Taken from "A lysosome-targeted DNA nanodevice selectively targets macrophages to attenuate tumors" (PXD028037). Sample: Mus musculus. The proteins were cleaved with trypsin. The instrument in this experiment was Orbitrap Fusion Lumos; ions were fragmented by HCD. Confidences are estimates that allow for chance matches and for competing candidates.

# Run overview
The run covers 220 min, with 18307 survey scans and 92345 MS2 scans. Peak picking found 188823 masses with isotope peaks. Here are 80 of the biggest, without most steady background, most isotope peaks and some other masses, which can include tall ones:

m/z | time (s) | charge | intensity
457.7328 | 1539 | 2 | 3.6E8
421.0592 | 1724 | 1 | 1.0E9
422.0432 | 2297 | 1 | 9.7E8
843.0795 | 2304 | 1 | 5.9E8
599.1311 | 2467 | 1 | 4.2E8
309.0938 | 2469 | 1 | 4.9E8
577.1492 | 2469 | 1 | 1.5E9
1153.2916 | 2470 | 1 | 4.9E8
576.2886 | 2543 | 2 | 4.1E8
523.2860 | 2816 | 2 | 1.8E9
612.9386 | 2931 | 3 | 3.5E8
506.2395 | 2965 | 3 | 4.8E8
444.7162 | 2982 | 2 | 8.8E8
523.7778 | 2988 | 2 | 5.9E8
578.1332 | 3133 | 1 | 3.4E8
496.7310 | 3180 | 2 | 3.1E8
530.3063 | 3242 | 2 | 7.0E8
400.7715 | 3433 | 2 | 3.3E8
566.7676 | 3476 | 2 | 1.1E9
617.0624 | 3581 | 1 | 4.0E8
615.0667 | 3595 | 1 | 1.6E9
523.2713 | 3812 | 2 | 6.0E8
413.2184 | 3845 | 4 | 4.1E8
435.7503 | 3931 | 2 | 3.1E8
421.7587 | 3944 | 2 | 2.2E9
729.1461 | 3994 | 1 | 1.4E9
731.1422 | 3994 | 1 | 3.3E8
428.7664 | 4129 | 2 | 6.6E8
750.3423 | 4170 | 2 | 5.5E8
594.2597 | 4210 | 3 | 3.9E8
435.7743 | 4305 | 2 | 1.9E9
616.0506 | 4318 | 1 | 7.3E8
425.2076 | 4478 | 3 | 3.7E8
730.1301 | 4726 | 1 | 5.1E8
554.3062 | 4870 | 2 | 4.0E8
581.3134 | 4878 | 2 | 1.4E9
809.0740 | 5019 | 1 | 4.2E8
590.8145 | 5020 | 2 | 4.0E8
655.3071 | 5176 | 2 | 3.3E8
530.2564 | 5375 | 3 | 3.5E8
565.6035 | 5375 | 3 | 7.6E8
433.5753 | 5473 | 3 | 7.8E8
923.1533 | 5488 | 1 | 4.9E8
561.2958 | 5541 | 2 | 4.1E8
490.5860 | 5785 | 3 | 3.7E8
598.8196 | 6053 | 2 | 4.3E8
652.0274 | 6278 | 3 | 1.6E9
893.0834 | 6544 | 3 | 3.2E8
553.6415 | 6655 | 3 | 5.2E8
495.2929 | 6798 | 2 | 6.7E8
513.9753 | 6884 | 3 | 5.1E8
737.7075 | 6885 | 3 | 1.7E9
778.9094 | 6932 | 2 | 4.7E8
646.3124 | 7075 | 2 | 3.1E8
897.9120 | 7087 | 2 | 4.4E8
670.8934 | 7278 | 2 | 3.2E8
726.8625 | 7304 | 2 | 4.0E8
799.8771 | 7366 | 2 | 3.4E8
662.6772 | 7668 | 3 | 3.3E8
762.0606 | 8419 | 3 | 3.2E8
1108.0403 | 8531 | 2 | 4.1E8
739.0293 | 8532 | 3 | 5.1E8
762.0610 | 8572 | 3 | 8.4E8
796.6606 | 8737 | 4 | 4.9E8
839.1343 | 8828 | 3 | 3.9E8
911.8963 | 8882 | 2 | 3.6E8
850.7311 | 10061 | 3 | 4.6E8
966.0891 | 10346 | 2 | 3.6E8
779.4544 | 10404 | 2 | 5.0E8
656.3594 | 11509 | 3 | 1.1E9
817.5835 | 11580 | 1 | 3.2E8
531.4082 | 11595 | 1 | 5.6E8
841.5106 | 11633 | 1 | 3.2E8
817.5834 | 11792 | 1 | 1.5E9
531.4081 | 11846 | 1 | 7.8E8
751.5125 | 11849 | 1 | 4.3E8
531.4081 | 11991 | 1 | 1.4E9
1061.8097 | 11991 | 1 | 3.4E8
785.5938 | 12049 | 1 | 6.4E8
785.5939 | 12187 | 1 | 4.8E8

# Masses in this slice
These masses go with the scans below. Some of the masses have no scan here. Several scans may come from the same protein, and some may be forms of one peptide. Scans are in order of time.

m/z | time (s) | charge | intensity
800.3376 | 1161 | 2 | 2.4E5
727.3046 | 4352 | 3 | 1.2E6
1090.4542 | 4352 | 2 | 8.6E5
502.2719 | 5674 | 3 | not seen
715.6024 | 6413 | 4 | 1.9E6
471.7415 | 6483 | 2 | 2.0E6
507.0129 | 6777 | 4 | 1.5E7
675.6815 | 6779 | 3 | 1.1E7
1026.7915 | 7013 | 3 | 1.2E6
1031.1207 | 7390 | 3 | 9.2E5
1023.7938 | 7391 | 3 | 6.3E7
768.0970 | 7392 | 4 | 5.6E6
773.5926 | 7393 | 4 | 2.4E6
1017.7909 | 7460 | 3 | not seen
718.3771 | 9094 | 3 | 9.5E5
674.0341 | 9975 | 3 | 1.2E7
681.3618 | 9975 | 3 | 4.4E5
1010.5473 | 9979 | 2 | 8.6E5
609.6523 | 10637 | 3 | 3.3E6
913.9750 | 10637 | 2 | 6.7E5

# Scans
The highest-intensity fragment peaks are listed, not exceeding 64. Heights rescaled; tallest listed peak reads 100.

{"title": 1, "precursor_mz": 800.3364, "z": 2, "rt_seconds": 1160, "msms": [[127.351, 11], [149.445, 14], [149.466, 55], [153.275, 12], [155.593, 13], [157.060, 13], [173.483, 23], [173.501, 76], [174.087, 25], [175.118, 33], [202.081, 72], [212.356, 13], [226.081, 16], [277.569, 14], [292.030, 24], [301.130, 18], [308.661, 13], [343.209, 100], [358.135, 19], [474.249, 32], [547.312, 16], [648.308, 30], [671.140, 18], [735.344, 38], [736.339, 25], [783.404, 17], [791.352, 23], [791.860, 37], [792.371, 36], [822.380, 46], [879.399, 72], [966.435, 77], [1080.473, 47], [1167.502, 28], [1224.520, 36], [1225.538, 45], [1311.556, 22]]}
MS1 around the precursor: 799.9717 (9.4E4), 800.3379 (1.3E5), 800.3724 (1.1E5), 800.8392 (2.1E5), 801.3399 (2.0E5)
Fragment matches: {"343.209": "y(3)", "966.435": "y(10)", "879.399": "y(9)", "202.081": "b(2)", "1080.473": "y(11)", "822.380": "y(8)", "735.344": "y(7)", "1224.520": "y(13)", "175.118": "y(1)", "474.249": "y(4)", "648.308": "y(6)", "1167.502": "y(12)", "174.087": "a(2)", "1311.556": "y(14)", "358.135": "b(4)-H2O"}
Best match: NSSSGSNSGSSSSMPAR (confidence 0.99)

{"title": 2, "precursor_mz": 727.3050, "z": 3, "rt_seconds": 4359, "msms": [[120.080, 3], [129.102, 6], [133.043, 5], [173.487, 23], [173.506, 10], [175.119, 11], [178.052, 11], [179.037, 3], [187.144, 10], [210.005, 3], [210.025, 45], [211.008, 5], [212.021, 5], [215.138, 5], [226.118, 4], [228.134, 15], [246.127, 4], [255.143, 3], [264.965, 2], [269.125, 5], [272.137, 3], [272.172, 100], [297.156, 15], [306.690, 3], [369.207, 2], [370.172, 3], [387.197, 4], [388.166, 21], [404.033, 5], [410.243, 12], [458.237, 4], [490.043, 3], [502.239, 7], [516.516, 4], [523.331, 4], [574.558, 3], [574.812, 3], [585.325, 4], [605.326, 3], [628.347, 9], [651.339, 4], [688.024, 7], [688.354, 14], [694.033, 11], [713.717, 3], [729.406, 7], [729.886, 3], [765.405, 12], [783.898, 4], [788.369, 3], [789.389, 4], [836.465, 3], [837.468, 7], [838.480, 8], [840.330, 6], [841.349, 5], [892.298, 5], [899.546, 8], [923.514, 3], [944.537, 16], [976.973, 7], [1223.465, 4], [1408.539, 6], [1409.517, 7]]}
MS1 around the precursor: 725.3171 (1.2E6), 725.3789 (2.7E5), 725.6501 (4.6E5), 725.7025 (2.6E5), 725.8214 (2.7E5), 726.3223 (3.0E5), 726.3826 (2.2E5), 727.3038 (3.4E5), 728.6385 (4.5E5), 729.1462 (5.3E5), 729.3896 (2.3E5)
Fragment matches: {"272.172": "y(2)", "388.166": "b(3)", "228.134": "b(2)", "175.119": "y(1)", "628.347": "y(6)", "840.330": "y(15)(2+)", "133.043": "Imm-C(cam)", "269.125": "int. PGN", "458.237": "y(4)", "1223.465": "y(10)", "387.197": "y(3)", "370.172": "y(3)-NH3", "788.369": "y(7)", "255.143": "y(2)-NH3"}
Best match: VQC[Carbamidomethyl]IPGNTSC[Carbamidomethyl]C[Carbamidomethyl]DC[Carbamidomethyl]GLADPR (confidence 0.99)

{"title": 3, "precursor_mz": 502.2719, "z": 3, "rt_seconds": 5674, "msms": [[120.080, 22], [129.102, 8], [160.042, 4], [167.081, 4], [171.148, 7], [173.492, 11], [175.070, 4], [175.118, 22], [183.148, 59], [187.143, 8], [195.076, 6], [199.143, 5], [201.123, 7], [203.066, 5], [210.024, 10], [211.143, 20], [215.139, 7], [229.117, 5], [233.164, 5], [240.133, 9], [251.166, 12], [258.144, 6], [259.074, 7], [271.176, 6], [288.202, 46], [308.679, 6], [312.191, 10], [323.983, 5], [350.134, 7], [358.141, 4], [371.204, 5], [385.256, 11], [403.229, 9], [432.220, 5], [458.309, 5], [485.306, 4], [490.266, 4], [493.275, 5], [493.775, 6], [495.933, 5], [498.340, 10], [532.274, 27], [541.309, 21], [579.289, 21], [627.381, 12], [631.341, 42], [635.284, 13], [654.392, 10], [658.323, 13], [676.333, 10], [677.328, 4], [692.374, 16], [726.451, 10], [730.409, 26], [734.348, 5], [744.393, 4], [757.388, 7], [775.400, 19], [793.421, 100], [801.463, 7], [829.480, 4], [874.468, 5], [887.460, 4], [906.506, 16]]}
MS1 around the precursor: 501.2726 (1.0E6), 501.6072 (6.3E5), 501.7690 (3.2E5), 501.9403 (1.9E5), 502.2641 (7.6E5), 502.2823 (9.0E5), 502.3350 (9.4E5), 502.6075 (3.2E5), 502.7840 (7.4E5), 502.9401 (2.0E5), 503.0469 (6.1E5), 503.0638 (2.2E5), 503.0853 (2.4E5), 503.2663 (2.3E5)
Fragment matches: {"288.202": "y(2)", "631.341": "y(5)", "532.274": "y(4)", "730.409": "y(6)", "175.118": "y(1)", "120.080": "Imm-F", "775.400": "b(7)", "658.323": "b(6)-H2O", "676.333": "b(6)", "403.229": "y(3)", "757.388": "b(7)-H2O", "271.176": "y(2)-NH3", "874.468": "b(8)", "829.480": "y(7)"}
Best match: FKDSPTVVVEDLR (confidence 0.99)

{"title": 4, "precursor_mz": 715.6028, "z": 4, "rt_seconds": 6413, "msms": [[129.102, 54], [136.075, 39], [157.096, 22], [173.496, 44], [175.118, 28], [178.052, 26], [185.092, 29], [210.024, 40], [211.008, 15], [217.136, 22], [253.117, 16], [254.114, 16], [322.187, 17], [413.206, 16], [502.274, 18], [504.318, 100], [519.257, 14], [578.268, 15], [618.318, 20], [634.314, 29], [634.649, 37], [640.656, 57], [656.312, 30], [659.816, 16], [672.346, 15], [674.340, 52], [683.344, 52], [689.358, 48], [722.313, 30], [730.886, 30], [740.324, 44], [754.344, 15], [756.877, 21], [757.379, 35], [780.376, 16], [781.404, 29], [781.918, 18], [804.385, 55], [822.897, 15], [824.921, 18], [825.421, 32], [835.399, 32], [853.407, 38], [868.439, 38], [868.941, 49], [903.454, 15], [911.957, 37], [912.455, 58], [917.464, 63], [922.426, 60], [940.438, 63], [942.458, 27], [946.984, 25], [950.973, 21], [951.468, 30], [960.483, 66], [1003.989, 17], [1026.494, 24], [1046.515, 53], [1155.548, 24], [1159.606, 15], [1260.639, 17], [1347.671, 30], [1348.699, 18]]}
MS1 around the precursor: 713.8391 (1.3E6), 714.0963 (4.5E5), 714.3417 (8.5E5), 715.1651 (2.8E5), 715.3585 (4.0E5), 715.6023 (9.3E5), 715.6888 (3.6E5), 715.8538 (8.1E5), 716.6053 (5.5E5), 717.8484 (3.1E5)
Fragment matches: {"960.483": "y(18)(2+)", "940.438": "b(9)", "917.464": "y(8)", "922.426": "b(9)-H2O", "912.455": "y(17)(2+)+i", "640.656": "y(18)(3+)", "804.385": "y(7)", "1046.515": "y(9)", "674.340": "y(12)(2+)", "868.941": "y(16)(2+)+i", "689.358": "y(6)", "740.324": "b(7)", "868.439": "y(16)(2+)", "853.407": "b(8)", "911.957": "y(17)(2+)", "757.379": "b(15)(2+)+i", "835.399": "b(8)-H2O", "825.421": "y(15)(2+)+i", "951.468": "y(18)-H2O(2+)", "1347.671": "y(12)", "722.313": "b(7)-H2O", "730.886": "y(13)(2+)", "185.092": "int. SP", "781.404": "y(14)(2+)", "175.118": "y(1)", "157.096": "int. SP-CO", "756.877": "b(15)(2+)", "618.318": "y(5)", "824.921": "y(15)(2+)", "1260.639": "y(11)", "1003.989": "y(19)(2+)", "1159.606": "y(10)", "903.454": "y(17)-NH3(2+)", "519.257": "b(10)(2+)"}
Best match: VVSHDDSLSPSSSTLSTLELDAAEKDR (confidence 0.99)

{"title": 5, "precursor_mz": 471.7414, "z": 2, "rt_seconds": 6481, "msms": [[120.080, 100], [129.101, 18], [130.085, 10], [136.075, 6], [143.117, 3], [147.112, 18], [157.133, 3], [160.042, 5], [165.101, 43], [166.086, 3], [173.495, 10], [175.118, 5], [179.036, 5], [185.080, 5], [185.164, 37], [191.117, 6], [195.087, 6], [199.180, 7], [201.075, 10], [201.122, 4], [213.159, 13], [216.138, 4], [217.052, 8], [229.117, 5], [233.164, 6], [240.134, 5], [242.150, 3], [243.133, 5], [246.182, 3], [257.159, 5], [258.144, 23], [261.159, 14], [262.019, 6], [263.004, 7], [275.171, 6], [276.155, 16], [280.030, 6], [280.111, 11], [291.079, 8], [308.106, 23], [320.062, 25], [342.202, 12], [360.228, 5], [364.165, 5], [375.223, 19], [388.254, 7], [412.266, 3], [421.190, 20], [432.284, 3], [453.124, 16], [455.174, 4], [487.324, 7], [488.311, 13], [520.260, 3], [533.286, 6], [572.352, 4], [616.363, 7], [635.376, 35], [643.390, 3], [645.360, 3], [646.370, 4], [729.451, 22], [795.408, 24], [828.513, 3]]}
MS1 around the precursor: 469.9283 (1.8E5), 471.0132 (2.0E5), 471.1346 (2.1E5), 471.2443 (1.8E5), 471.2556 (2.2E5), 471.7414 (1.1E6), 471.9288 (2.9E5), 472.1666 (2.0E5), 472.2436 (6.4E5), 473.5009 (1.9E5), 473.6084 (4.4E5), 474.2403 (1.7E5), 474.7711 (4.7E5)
Fragment matches: {"120.080": "Imm-F", "185.164": "int. LV-CO", "635.376": "y(5)", "795.408": "y(6)", "308.106": "b(2)", "258.144": "y(2)-H2O", "421.190": "int. C[Carbamidomethyl]FL", "375.223": "y(3)", "147.112": "y(1)", "129.101": "y(1)-H2O", "276.155": "y(2)", "261.159": "int. FL", "488.311": "y(4)", "213.159": "int. LV", "342.202": "int. LVE", "280.111": "a(2)", "130.085": "y(1)-NH3", "233.164": "int. FL-CO", "360.228": "int. FLV", "229.117": "int. VE", "201.122": "int. VE-CO", "455.174": "b(3)", "520.260": "int. C[Carbamidomethyl]FLV"}
Best match: FC[Carbamidomethyl]FLVEK (confidence 0.99)

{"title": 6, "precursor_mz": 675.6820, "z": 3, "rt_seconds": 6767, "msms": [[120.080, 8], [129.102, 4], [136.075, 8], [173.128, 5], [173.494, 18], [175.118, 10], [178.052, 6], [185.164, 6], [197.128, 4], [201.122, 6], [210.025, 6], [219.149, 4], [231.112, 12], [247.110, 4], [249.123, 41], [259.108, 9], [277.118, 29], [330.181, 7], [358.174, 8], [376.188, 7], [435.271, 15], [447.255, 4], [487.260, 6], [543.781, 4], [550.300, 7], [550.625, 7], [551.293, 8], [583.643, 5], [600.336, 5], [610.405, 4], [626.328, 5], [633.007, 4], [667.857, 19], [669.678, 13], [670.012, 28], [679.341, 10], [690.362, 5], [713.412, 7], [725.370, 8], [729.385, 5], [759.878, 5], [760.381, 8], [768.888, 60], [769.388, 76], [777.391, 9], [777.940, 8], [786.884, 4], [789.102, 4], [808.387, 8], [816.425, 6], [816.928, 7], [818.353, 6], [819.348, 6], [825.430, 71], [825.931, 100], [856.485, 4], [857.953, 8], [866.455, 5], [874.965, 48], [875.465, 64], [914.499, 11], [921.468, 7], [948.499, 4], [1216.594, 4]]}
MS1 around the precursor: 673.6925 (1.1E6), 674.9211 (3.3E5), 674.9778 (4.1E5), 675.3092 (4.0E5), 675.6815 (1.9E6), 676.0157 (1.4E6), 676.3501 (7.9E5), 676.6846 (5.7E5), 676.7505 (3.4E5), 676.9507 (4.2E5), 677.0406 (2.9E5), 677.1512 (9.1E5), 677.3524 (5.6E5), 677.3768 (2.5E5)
Fragment matches: {"825.931": "y(13)(2+)+i", "769.388": "y(12)(2+)+i", "825.430": "y(13)(2+)", "875.465": "y(14)(2+)+i", "768.888": "y(12)(2+)", "874.965": "y(14)(2+)", "249.123": "a(2)", "277.118": "b(2)", "670.012": "prec-NH3(3+)", "667.857": "y(10)(2+)", "435.271": "y(3)", "669.678": "prec-H2O(3+)", "679.341": "y(5)", "175.118": "y(1)", "259.108": "b(2)-H2O", "760.381": "y(12)-NH3(2+)", "725.370": "y(11)(2+)", "808.387": "y(6)", "358.174": "b(3)-H2O", "120.080": "Imm-F", "376.188": "b(3)", "550.300": "y(4)", "921.468": "y(7)", "816.928": "y(13)-H2O(2+)+i", "550.625": "y(13)(3+)", "487.260": "int. SDRK", "201.122": "int. IS", "816.425": "y(13)-H2O(2+)", "583.643": "y(14)(3+)", "866.455": "y(14)-NH3(2+)", "173.128": "int. IS-CO", "759.878": "y(12)-H2O(2+)", "948.499": "y(15)(2+)", "543.781": "b(9)-H2O(2+)", "786.884": "b(13)-H2O(2+)"}
Best match: EFVISDRKELEEDFIR (confidence 0.99)

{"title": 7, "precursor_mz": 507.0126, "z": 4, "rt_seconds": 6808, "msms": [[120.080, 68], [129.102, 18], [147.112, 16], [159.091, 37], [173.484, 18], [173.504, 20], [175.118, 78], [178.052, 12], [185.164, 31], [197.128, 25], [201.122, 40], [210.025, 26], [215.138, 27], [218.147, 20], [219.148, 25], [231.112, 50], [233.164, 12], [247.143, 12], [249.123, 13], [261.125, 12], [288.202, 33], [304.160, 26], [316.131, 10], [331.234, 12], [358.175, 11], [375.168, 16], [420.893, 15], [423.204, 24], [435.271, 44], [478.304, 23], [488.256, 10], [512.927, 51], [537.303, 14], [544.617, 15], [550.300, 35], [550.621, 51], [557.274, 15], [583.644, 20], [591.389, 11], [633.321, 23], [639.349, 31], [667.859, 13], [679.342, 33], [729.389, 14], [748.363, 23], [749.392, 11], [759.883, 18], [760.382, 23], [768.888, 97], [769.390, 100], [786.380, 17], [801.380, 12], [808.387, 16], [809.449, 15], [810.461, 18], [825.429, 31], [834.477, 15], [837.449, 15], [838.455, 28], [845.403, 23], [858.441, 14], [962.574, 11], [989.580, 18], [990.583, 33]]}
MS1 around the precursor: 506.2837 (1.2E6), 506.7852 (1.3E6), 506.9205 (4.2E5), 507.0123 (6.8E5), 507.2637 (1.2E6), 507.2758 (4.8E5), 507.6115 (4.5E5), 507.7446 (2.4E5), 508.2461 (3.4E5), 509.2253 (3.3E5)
The same neutral mass as scan 6, at another charge. The peaks in common include that scan's y(4), y(5), y(6), y(10)(2+), y(12)(2+), y(13)(2+), y(13)(3+) and y(14)(3+).
Fragment matches: {"769.390": "y(12)(2+)+i", "768.888": "y(12)(2+)", "175.118": "y(1)", "120.080": "Imm-F", "550.621": "y(13)(3+)", "512.927": "y(12)(3+)", "435.271": "y(3)", "550.300": "y(4)", "288.202": "y(2)", "679.342": "y(5)", "825.429": "y(13)(2+)", "760.382": "y(12)-H2O(2+)+i", "583.644": "y(14)(3+)", "759.883": "y(12)-H2O(2+)", "808.387": "y(6)", "249.123": "a(2)", "667.859": "y(10)(2+)", "358.175": "b(3)-H2O"}
Best match: EFVISDRKELEEDFIR (confidence 0.99)

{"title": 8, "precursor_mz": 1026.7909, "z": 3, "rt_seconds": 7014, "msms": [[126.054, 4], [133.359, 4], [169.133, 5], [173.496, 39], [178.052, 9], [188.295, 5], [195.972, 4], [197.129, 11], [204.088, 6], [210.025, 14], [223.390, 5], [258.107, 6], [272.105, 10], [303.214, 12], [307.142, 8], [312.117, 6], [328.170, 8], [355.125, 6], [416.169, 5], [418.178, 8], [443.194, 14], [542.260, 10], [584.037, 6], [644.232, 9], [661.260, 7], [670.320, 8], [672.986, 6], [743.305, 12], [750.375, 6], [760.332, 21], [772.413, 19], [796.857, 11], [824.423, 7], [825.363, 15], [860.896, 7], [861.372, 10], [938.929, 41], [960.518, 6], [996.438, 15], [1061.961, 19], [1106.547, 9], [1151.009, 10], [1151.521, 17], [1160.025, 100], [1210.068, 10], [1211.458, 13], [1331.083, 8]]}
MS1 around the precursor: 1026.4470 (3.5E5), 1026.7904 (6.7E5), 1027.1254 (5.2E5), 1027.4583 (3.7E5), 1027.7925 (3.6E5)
Fragment matches: {"1160.025": "y(21)(2+)", "938.929": "y(17)(2+)", "760.332": "b(7)", "772.413": "y(6)", "1061.961": "y(19)(2+)", "1151.521": "y(21)-NH3(2+)", "996.438": "y(18)(2+)", "825.363": "y(14)(2+)", "443.194": "int. PVMN[Deamidated]", "303.214": "y(2)", "743.305": "b(7)-NH3", "796.857": "y(13)(2+)", "197.129": "int. VP", "272.105": "b(3)-H2O", "1151.009": "y(21)-H2O(2+)", "644.232": "b(6)-NH3", "328.170": "int. PVM", "1331.083": "y(24)(2+)", "418.178": "b(4)", "661.260": "b(6)", "860.896": "y(15)(2+)", "258.107": "int. QE", "169.133": "int. VP-CO"}
Best match: MSAQENVPVMN[Deamidated]GVAGPDSEDYNPWADRK (confidence 0.90)

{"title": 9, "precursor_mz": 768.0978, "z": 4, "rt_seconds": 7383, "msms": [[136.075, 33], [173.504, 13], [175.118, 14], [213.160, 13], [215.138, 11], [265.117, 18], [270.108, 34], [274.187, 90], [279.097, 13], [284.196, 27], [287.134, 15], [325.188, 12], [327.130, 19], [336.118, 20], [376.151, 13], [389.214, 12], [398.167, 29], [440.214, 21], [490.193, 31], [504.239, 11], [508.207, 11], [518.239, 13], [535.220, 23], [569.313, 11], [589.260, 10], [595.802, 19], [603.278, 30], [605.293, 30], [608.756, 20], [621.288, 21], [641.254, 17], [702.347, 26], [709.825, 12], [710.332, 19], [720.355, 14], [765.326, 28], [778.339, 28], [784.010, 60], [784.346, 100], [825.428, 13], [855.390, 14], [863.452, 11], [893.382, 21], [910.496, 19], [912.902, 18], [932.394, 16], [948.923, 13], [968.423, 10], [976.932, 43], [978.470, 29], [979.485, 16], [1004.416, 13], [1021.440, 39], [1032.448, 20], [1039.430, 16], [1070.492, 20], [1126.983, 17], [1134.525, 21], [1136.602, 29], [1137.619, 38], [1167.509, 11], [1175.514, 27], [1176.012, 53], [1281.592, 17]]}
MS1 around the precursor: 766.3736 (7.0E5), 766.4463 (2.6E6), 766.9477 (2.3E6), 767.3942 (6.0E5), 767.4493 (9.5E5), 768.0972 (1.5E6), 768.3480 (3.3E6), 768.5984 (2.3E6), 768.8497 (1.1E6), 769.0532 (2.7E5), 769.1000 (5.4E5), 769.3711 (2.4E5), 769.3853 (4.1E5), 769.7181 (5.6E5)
Fragment matches: {"784.346": "y(20)(3+)+i", "274.187": "y(2)", "784.010": "y(20)(3+)", "1176.012": "y(20)(2+)+i", "976.932": "y(16)(2+)", "1021.440": "y(8)", "270.108": "int. PGD", "136.075": "Imm-Y", "490.193": "b(5)-H2O", "605.293": "y(5)", "603.278": "b(6)-H2O", "398.167": "int. PGDQ", "765.326": "y(6)", "1175.514": "y(20)(2+)", "702.347": "b(7)-H2O", "621.288": "b(6)", "893.382": "y(7)", "1134.525": "y(9)", "336.118": "b(3)", "1032.448": "y(17)-NH3(2+)", "710.332": "y(11)(2+)+i", "912.902": "y(14)(2+)", "1126.983": "y(19)(2+)", "1281.592": "y(10)", "720.355": "b(7)", "855.390": "y(13)(2+)", "175.118": "y(1)", "279.097": "b(2)", "1004.416": "y(8)-NH3", "213.160": "int. IV", "389.214": "y(3)", "709.825": "y(11)(2+)", "504.239": "y(4)", "215.138": "int. TI", "508.207": "b(5)", "968.423": "b(18)(2+)"}
Best match: YDGATIVPGDQGADYQHFIQQC[Carbamidomethyl]TDDVR (confidence 0.99)

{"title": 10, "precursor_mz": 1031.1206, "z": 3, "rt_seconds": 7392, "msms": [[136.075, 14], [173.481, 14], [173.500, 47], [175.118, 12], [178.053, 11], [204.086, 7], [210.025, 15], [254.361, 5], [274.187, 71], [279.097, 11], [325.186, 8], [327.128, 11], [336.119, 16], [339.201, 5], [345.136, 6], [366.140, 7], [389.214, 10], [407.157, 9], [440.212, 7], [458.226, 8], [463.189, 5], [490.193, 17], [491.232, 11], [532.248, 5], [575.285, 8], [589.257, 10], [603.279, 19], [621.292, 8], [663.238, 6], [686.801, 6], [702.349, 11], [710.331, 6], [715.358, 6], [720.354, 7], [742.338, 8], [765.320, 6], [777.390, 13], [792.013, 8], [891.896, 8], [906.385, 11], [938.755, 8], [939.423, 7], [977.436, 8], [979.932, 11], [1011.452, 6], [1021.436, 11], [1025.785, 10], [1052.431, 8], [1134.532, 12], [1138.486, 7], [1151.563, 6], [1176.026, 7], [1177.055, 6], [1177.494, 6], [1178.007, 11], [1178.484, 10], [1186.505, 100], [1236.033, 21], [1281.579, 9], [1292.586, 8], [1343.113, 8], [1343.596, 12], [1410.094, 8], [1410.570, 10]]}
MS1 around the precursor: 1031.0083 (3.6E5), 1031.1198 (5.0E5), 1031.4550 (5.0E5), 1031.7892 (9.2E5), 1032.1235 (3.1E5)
Compared with scan 9, the neutral mass is about 21.98 Da heavier. The peaks in common include scan 9's b(7), y(1), y(2), y(3), y(6), y(8), y(9) and y(10). Shifted by that mass, divided by the ion's charge: that scan's y(20)(2+) to 1186.505.
Fragment matches: {"1186.505": "y(20)(2+)", "274.187": "y(2)", "1236.033": "y(21)(2+)", "603.279": "b(6)-H2O", "490.193": "b(5)-H2O", "336.119": "b(3)", "136.075": "Imm-Y", "1134.532": "y(9)", "175.118": "y(1)", "1021.436": "y(8)", "702.349": "b(7)-H2O", "279.097": "b(2)", "1178.007": "y(20)-NH3(2+)", "389.214": "y(3)", "1281.579": "y(10)", "407.157": "b(4)", "621.292": "b(6)", "1343.113": "y(23)(2+)", "1292.586": "y(22)(2+)", "939.423": "y(15)-H2O(2+)", "720.354": "b(7)", "765.320": "y(6)", "1011.452": "b(10)", "1177.494": "y(20)-H2O(2+)"}
Best match: YDGATIVPGDQGADYQHFIQQC[Carbamidomethyl]TDDVR, carrying a sodium ion in place of a proton (+21.982 Da) at an undetermined site (confidence 0.90)

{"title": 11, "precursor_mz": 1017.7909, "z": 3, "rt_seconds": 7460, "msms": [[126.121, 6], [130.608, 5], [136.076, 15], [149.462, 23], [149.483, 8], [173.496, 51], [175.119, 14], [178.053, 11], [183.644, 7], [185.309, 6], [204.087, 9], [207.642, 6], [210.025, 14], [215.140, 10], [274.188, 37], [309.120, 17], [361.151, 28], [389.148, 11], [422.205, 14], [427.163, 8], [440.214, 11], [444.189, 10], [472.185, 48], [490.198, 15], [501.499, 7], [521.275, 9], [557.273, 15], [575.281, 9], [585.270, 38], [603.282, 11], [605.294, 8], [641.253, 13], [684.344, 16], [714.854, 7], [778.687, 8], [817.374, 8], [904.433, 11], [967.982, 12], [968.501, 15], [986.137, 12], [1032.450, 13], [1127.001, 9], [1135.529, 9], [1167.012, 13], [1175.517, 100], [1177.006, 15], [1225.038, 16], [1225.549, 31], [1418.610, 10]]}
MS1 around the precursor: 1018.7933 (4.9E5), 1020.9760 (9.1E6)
Fragment matches: {"1175.517": "y(20)(2+)", "472.185": "b(5)-H2O", "585.270": "b(6)-H2O", "274.188": "y(2)", "1225.549": "y(21)(2+)+i", "361.151": "a(4)", "1225.038": "y(21)(2+)", "684.344": "b(7)-H2O", "136.076": "Imm-Y", "490.198": "b(5)", "175.119": "y(1)", "1167.012": "y(20)-NH3(2+)", "1032.450": "y(17)-NH3(2+)", "603.282": "b(6)", "389.148": "b(4)", "215.140": "int. TI", "1127.001": "y(19)(2+)", "1135.529": "b(21)-NH3(2+)", "575.281": "a(6)", "605.294": "y(5)"}
Best match: YD[Dehydrated]GATIVPGDQGADYQHFIQQC[Carbamidomethyl]TDDVR (confidence 0.30); or YDGAT[Dehydrated]IVPGDQGADYQHFIQQC[Carbamidomethyl]TDDVR (confidence 0.05); or other (confidence 0.65)
The fragments leave the site open.

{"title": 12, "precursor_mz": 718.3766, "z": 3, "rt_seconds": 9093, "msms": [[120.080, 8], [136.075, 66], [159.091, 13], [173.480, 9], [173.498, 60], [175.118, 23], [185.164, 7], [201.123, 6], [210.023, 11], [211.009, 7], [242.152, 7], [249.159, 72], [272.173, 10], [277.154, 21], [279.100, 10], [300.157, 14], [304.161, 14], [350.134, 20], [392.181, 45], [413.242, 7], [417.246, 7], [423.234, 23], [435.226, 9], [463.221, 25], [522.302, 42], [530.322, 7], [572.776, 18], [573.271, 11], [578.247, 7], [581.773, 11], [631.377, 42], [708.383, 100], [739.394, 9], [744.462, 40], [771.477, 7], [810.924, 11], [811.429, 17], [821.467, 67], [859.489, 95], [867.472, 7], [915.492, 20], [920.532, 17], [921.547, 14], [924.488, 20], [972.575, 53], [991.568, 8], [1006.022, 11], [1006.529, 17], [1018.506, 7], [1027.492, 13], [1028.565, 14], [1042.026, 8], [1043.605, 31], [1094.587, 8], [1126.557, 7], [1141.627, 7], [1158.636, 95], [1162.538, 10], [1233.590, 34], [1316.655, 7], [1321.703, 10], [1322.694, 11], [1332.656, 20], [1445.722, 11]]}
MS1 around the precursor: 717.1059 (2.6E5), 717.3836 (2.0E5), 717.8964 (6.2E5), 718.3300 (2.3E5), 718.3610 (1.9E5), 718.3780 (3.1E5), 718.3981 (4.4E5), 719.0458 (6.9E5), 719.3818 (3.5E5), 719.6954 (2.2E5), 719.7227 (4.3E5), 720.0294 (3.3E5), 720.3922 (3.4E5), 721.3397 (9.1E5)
Fragment matches: {"708.383": "y(5)", "821.467": "y(6)", "136.075": "Imm-Y", "522.302": "y(4)", "1233.590": "b(12)", "175.118": "y(1)", "423.234": "y(3)", "1332.656": "b(13)", "915.492": "y(16)-H2O(2+)", "924.488": "y(16)(2+)", "572.776": "b(11)-H2O(2+)", "811.429": "y(14)(2+)+i", "1006.529": "y(17)(2+)+i", "920.532": "y(7)", "159.091": "Imm-W", "1006.022": "y(17)(2+)", "810.924": "y(14)(2+)", "573.271": "b(11)-NH3(2+)", "581.773": "b(11)(2+)", "1445.722": "b(14)", "1162.538": "b(11)", "120.080": "Imm-F", "991.568": "y(8)", "867.472": "y(15)(2+)", "1018.506": "b(9)"}
Best match: AAYNLVRDDGSAVIWVTFR (confidence 0.99)
Likely interfering peptide: IYDALDITLIER, charge 2, m/z 717.90; its peaks: b(2) 277.154, y(2) 304.161, b(3) 392.181, y(3) 417.246, b(4) 463.221, y(5) 631.377, y(6) 744.462, y(7) 859.489, y(8) 972.575, y(9) 1043.605, y(10) 1158.636, y(11) 1321.703

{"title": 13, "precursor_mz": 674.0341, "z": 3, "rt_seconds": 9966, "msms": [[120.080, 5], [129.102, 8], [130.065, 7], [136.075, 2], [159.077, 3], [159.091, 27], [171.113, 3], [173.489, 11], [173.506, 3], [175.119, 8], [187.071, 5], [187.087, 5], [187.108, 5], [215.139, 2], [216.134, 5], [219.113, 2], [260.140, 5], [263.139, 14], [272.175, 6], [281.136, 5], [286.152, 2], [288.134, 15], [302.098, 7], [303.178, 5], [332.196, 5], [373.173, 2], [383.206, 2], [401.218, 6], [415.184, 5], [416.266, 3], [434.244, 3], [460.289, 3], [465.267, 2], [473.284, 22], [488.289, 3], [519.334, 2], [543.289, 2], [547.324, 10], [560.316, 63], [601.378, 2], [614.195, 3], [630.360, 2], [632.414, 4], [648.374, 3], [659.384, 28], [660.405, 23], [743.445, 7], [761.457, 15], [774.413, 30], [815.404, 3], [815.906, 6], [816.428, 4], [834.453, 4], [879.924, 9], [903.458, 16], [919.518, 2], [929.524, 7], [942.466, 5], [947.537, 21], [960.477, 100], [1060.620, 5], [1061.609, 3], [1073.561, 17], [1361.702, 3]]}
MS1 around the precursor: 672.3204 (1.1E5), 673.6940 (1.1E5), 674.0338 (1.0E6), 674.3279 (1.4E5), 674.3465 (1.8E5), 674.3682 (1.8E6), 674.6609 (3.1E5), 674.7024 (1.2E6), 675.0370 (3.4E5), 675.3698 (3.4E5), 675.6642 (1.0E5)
Fragment matches: {"960.477": "y(9)", "560.316": "y(5)", "774.413": "y(7)", "659.384": "y(6)", "159.091": "Imm-W", "660.405": "b(6)", "473.284": "y(4)", "947.537": "b(8)", "1073.561": "y(10)", "903.458": "y(8)", "761.457": "b(7)", "288.134": "int. TW", "547.324": "b(5)", "175.119": "y(1)", "743.445": "b(7)-H2O", "929.524": "b(8)-H2O", "302.098": "int. GED", "401.218": "int. ITW", "942.466": "y(9)-H2O", "303.178": "y(2)", "216.134": "b(2)", "260.140": "int. TW-CO", "1060.620": "b(9)", "187.071": "int. GE", "415.184": "int. IGED", "332.196": "int. FAL", "187.108": "int. VS", "120.080": "Imm-F", "632.414": "a(6)", "434.244": "b(4)", "460.289": "int. KFAL", "159.077": "int. GE-CO", "171.113": "int. IG", "416.266": "y(3)", "1361.702": "b(12)", "383.206": "int. ITW-H2O", "219.113": "int. FA", "286.152": "y(2)-NH3", "215.139": "int. IT", "519.334": "a(5)", "465.267": "b(8)-H2O(2+)", "543.289": "y(5)-NH3"}
Best match: SKFALITWIGEDVSGLQR (confidence 0.99)

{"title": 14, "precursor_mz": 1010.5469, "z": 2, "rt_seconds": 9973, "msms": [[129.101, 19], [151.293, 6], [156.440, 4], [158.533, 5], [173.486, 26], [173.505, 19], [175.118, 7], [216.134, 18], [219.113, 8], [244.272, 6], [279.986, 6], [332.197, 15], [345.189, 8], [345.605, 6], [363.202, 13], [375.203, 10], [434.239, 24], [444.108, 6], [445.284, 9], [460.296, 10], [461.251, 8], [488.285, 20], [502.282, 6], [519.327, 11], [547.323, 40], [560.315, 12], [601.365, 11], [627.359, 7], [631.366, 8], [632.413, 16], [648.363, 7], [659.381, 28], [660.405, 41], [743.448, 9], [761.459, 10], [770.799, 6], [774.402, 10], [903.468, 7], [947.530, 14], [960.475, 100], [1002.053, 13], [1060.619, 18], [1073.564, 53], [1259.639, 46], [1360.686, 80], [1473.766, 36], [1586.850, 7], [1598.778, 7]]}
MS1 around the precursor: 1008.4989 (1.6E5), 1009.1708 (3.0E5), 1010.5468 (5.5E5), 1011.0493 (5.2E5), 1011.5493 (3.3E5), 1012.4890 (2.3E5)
The same neutral mass as scan 13, at another charge and at about the same time. Shared peaks include that scan's b(8), b(9), y(1), y(5), y(6), y(7), y(9) and y(10).
Fragment matches: {"960.475": "y(9)", "1360.686": "y(12)", "1073.564": "y(10)", "1259.639": "y(11)", "660.405": "b(6)", "547.323": "b(5)", "1473.766": "y(13)", "659.381": "y(6)", "434.239": "b(4)", "216.134": "b(2)", "1060.619": "b(9)", "632.413": "a(6)", "332.197": "int. FAL", "947.530": "b(8)", "363.202": "b(3)", "560.315": "y(5)", "519.327": "a(5)", "774.402": "y(7)", "761.459": "b(7)", "445.284": "int. FALI", "743.448": "b(7)-H2O", "345.189": "b(3)-H2O", "219.113": "int. FA", "1586.850": "y(14)", "175.118": "y(1)"}
Best match: SKFALITWIGEDVSGLQR (confidence 0.99)

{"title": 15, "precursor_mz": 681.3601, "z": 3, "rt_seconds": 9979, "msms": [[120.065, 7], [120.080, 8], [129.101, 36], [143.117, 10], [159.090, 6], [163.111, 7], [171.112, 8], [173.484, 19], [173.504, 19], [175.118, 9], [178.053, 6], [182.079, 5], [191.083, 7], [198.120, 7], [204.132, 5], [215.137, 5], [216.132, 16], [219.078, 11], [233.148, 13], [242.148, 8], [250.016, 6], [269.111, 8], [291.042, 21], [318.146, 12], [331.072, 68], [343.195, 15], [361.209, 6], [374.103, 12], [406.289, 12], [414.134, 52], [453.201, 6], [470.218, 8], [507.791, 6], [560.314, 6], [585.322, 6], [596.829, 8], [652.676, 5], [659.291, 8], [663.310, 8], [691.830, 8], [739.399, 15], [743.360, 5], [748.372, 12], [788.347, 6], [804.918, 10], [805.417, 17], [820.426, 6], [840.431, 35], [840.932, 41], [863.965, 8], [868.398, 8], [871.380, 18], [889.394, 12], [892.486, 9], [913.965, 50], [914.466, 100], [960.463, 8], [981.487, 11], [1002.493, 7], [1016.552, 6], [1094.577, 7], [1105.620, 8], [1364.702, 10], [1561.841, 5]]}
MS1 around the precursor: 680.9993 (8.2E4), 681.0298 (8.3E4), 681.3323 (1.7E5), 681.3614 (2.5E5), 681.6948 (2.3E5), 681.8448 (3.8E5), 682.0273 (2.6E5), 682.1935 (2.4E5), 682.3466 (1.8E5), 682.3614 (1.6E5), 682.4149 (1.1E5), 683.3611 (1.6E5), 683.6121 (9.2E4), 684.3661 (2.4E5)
Fragment matches: {"914.466": "y(16)(2+)+i", "913.965": "y(16)(2+)", "840.932": "y(15)(2+)+i", "840.431": "y(15)(2+)", "805.417": "y(14)(2+)+i", "216.132": "b(2)", "748.372": "y(13)(2+)", "804.918": "y(14)(2+)", "175.118": "y(1)", "120.080": "Imm-F", "691.830": "y(12)(2+)", "198.120": "b(2)-H2O", "560.314": "y(5)", "159.090": "Imm-W"}
Best match: SKFALITWIGEDVSGLQR, carrying a sodium ion in place of a proton (+21.982 Da) at an undetermined site (confidence 0.25); or other (confidence 0.75)

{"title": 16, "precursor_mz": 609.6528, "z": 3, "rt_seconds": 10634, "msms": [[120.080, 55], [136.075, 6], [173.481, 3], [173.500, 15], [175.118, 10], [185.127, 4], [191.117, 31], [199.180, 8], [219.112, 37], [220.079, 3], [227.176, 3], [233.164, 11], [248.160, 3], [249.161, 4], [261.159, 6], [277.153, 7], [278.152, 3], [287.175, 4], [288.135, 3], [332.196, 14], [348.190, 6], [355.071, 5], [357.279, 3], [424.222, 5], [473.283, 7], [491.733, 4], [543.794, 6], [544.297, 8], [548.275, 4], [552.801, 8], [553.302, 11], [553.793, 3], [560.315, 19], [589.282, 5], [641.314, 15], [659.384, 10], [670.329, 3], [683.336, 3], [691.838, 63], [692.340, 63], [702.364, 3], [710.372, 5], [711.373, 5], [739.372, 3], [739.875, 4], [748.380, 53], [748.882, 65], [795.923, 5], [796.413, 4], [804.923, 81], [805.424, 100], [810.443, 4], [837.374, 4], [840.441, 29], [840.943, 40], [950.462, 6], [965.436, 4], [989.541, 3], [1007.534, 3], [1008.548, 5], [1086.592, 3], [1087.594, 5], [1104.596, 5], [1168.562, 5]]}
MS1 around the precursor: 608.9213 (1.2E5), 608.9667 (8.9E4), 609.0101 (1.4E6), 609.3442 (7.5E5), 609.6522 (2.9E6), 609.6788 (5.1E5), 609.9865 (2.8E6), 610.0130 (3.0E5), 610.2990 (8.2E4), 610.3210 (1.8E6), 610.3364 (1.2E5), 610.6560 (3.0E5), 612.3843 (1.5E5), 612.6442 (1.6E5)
Compared with scan 14, this peptide measures about 193.14 Da lighter. The peaks in common include that scan's y(1), y(5) and y(6).
Fragment matches: {"805.424": "y(14)(2+)+i", "804.923": "y(14)(2+)", "748.882": "y(13)(2+)+i", "692.340": "y(12)(2+)+i", "691.838": "y(12)(2+)", "120.080": "Imm-F", "748.380": "y(13)(2+)", "840.943": "y(15)(2+)+i", "219.112": "b(2)", "191.117": "a(2)", "840.441": "y(15)(2+)", "560.315": "y(5)", "641.314": "y(11)(2+)", "332.196": "b(3)", "175.118": "y(1)", "659.384": "y(6)", "199.180": "int. LI-CO", "473.283": "y(4)", "1168.562": "b(10)", "795.923": "y(14)-H2O(2+)", "548.275": "y(10)(2+)", "965.436": "y(9)-NH3", "739.875": "y(13)-H2O(2+)+i", "491.733": "y(9)(2+)", "796.413": "y(14)-NH3(2+)", "185.127": "int. AL", "288.135": "int. TW", "227.176": "int. LI", "739.372": "y(13)-H2O(2+)"}
Best match: FALITWIGEDVSGLQR and a sodium ion in place of a proton (+21.982 Da), position not fixed by the fragments (confidence 0.90)

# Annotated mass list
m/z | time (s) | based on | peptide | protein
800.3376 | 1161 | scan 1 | NSSSGSNSGSSSSMPAR | Mrtfb
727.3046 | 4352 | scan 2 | VQC[Carbamidomethyl]IPGNTSC[Carbamidomethyl]C[Carbamidomethyl]DC[Carbamidomethyl]GLADPR | Acap2
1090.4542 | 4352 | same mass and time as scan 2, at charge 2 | VQC[Carbamidomethyl]IPGNTSC[Carbamidomethyl]C[Carbamidomethyl]DC[Carbamidomethyl]GLADPR | Acap2
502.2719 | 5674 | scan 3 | FKDSPTVVVEDLR | Acap2
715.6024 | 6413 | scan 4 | VVSHDDSLSPSSSTLSTLELDAAEKDR | Mrtfb
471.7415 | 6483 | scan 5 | FC[Carbamidomethyl]FLVEK | Baiap2
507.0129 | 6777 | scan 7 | EFVISDRKELEEDFIR | Cotl1
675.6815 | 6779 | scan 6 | EFVISDRKELEEDFIR | Cotl1
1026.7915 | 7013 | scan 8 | MSAQENVPVMN[Deamidated]GVAGPDSEDYNPWADRK | Baiap2
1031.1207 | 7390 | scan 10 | YDGATIVPGDQGADYQHFIQQC[Carbamidomethyl]TDDVR and a sodium ion in place of a proton (+21.982 Da), position not fixed by the fragments | Cotl1
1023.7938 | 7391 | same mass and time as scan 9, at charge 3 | YDGATIVPGDQGADYQHFIQQC[Carbamidomethyl]TDDVR | Cotl1
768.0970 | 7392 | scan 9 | YDGATIVPGDQGADYQHFIQQC[Carbamidomethyl]TDDVR | Cotl1
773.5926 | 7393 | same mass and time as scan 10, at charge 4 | YDGATIVPGDQGADYQHFIQQC[Carbamidomethyl]TDDVR and a sodium ion in place of a proton (+21.982 Da), position not fixed by the fragments | Cotl1
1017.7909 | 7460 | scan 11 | YD[Dehydrated]GATIVPGDQGADYQHFIQQC[Carbamidomethyl]TDDVR (only a guess) | Cotl1, if the peptide is right
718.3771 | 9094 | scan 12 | AAYNLVRDDGSAVIWVTFR | Cotl1
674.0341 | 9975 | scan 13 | SKFALITWIGEDVSGLQR | Cotl1
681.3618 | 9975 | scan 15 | SKFALITWIGEDVSGLQR plus a sodium ion in place of a proton (+21.982 Da), site not determined (only a guess) | Cotl1, if the peptide is right
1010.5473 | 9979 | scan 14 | SKFALITWIGEDVSGLQR | Cotl1
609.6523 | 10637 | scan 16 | FALITWIGEDVSGLQR plus a sodium ion in place of a proton (+21.982 Da), site not determined | Cotl1
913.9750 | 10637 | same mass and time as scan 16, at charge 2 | FALITWIGEDVSGLQR, carrying a sodium ion in place of a proton (+21.982 Da) at an undetermined site | Cotl1

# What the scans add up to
- Scans 1 and 4: 2 peptides of Myocardin-related transcription factor B (Mrtfb, P59759). These scans cover residues 358-374 and 529-555 of its 1080 residues.
- Scans 2 and 3: 2 peptides of Arf-GAP with coiled-coil, ANK repeat and PH domain-containing protein 2 (Acap2, Q6ZQK5). These scans cover residues 302-314 and 405-423 of its 770 residues.
- Scans 5 and 8: 2 peptides of BAR/IMD domain-containing adapter protein 2 (Baiap2, Q8BKX1). These scans cover residues 194-200 and 291-318 of its 535 residues.
- Scans 6, 7, 9, 10, 12, 13, 14 and 16: 5 peptides of Coactosin-like protein (Cotl1, Q9CQI6). These scans cover residues 12-57, 74-91 and 111-126 of its 142 residues. Scans 11 and 15 may belong here too.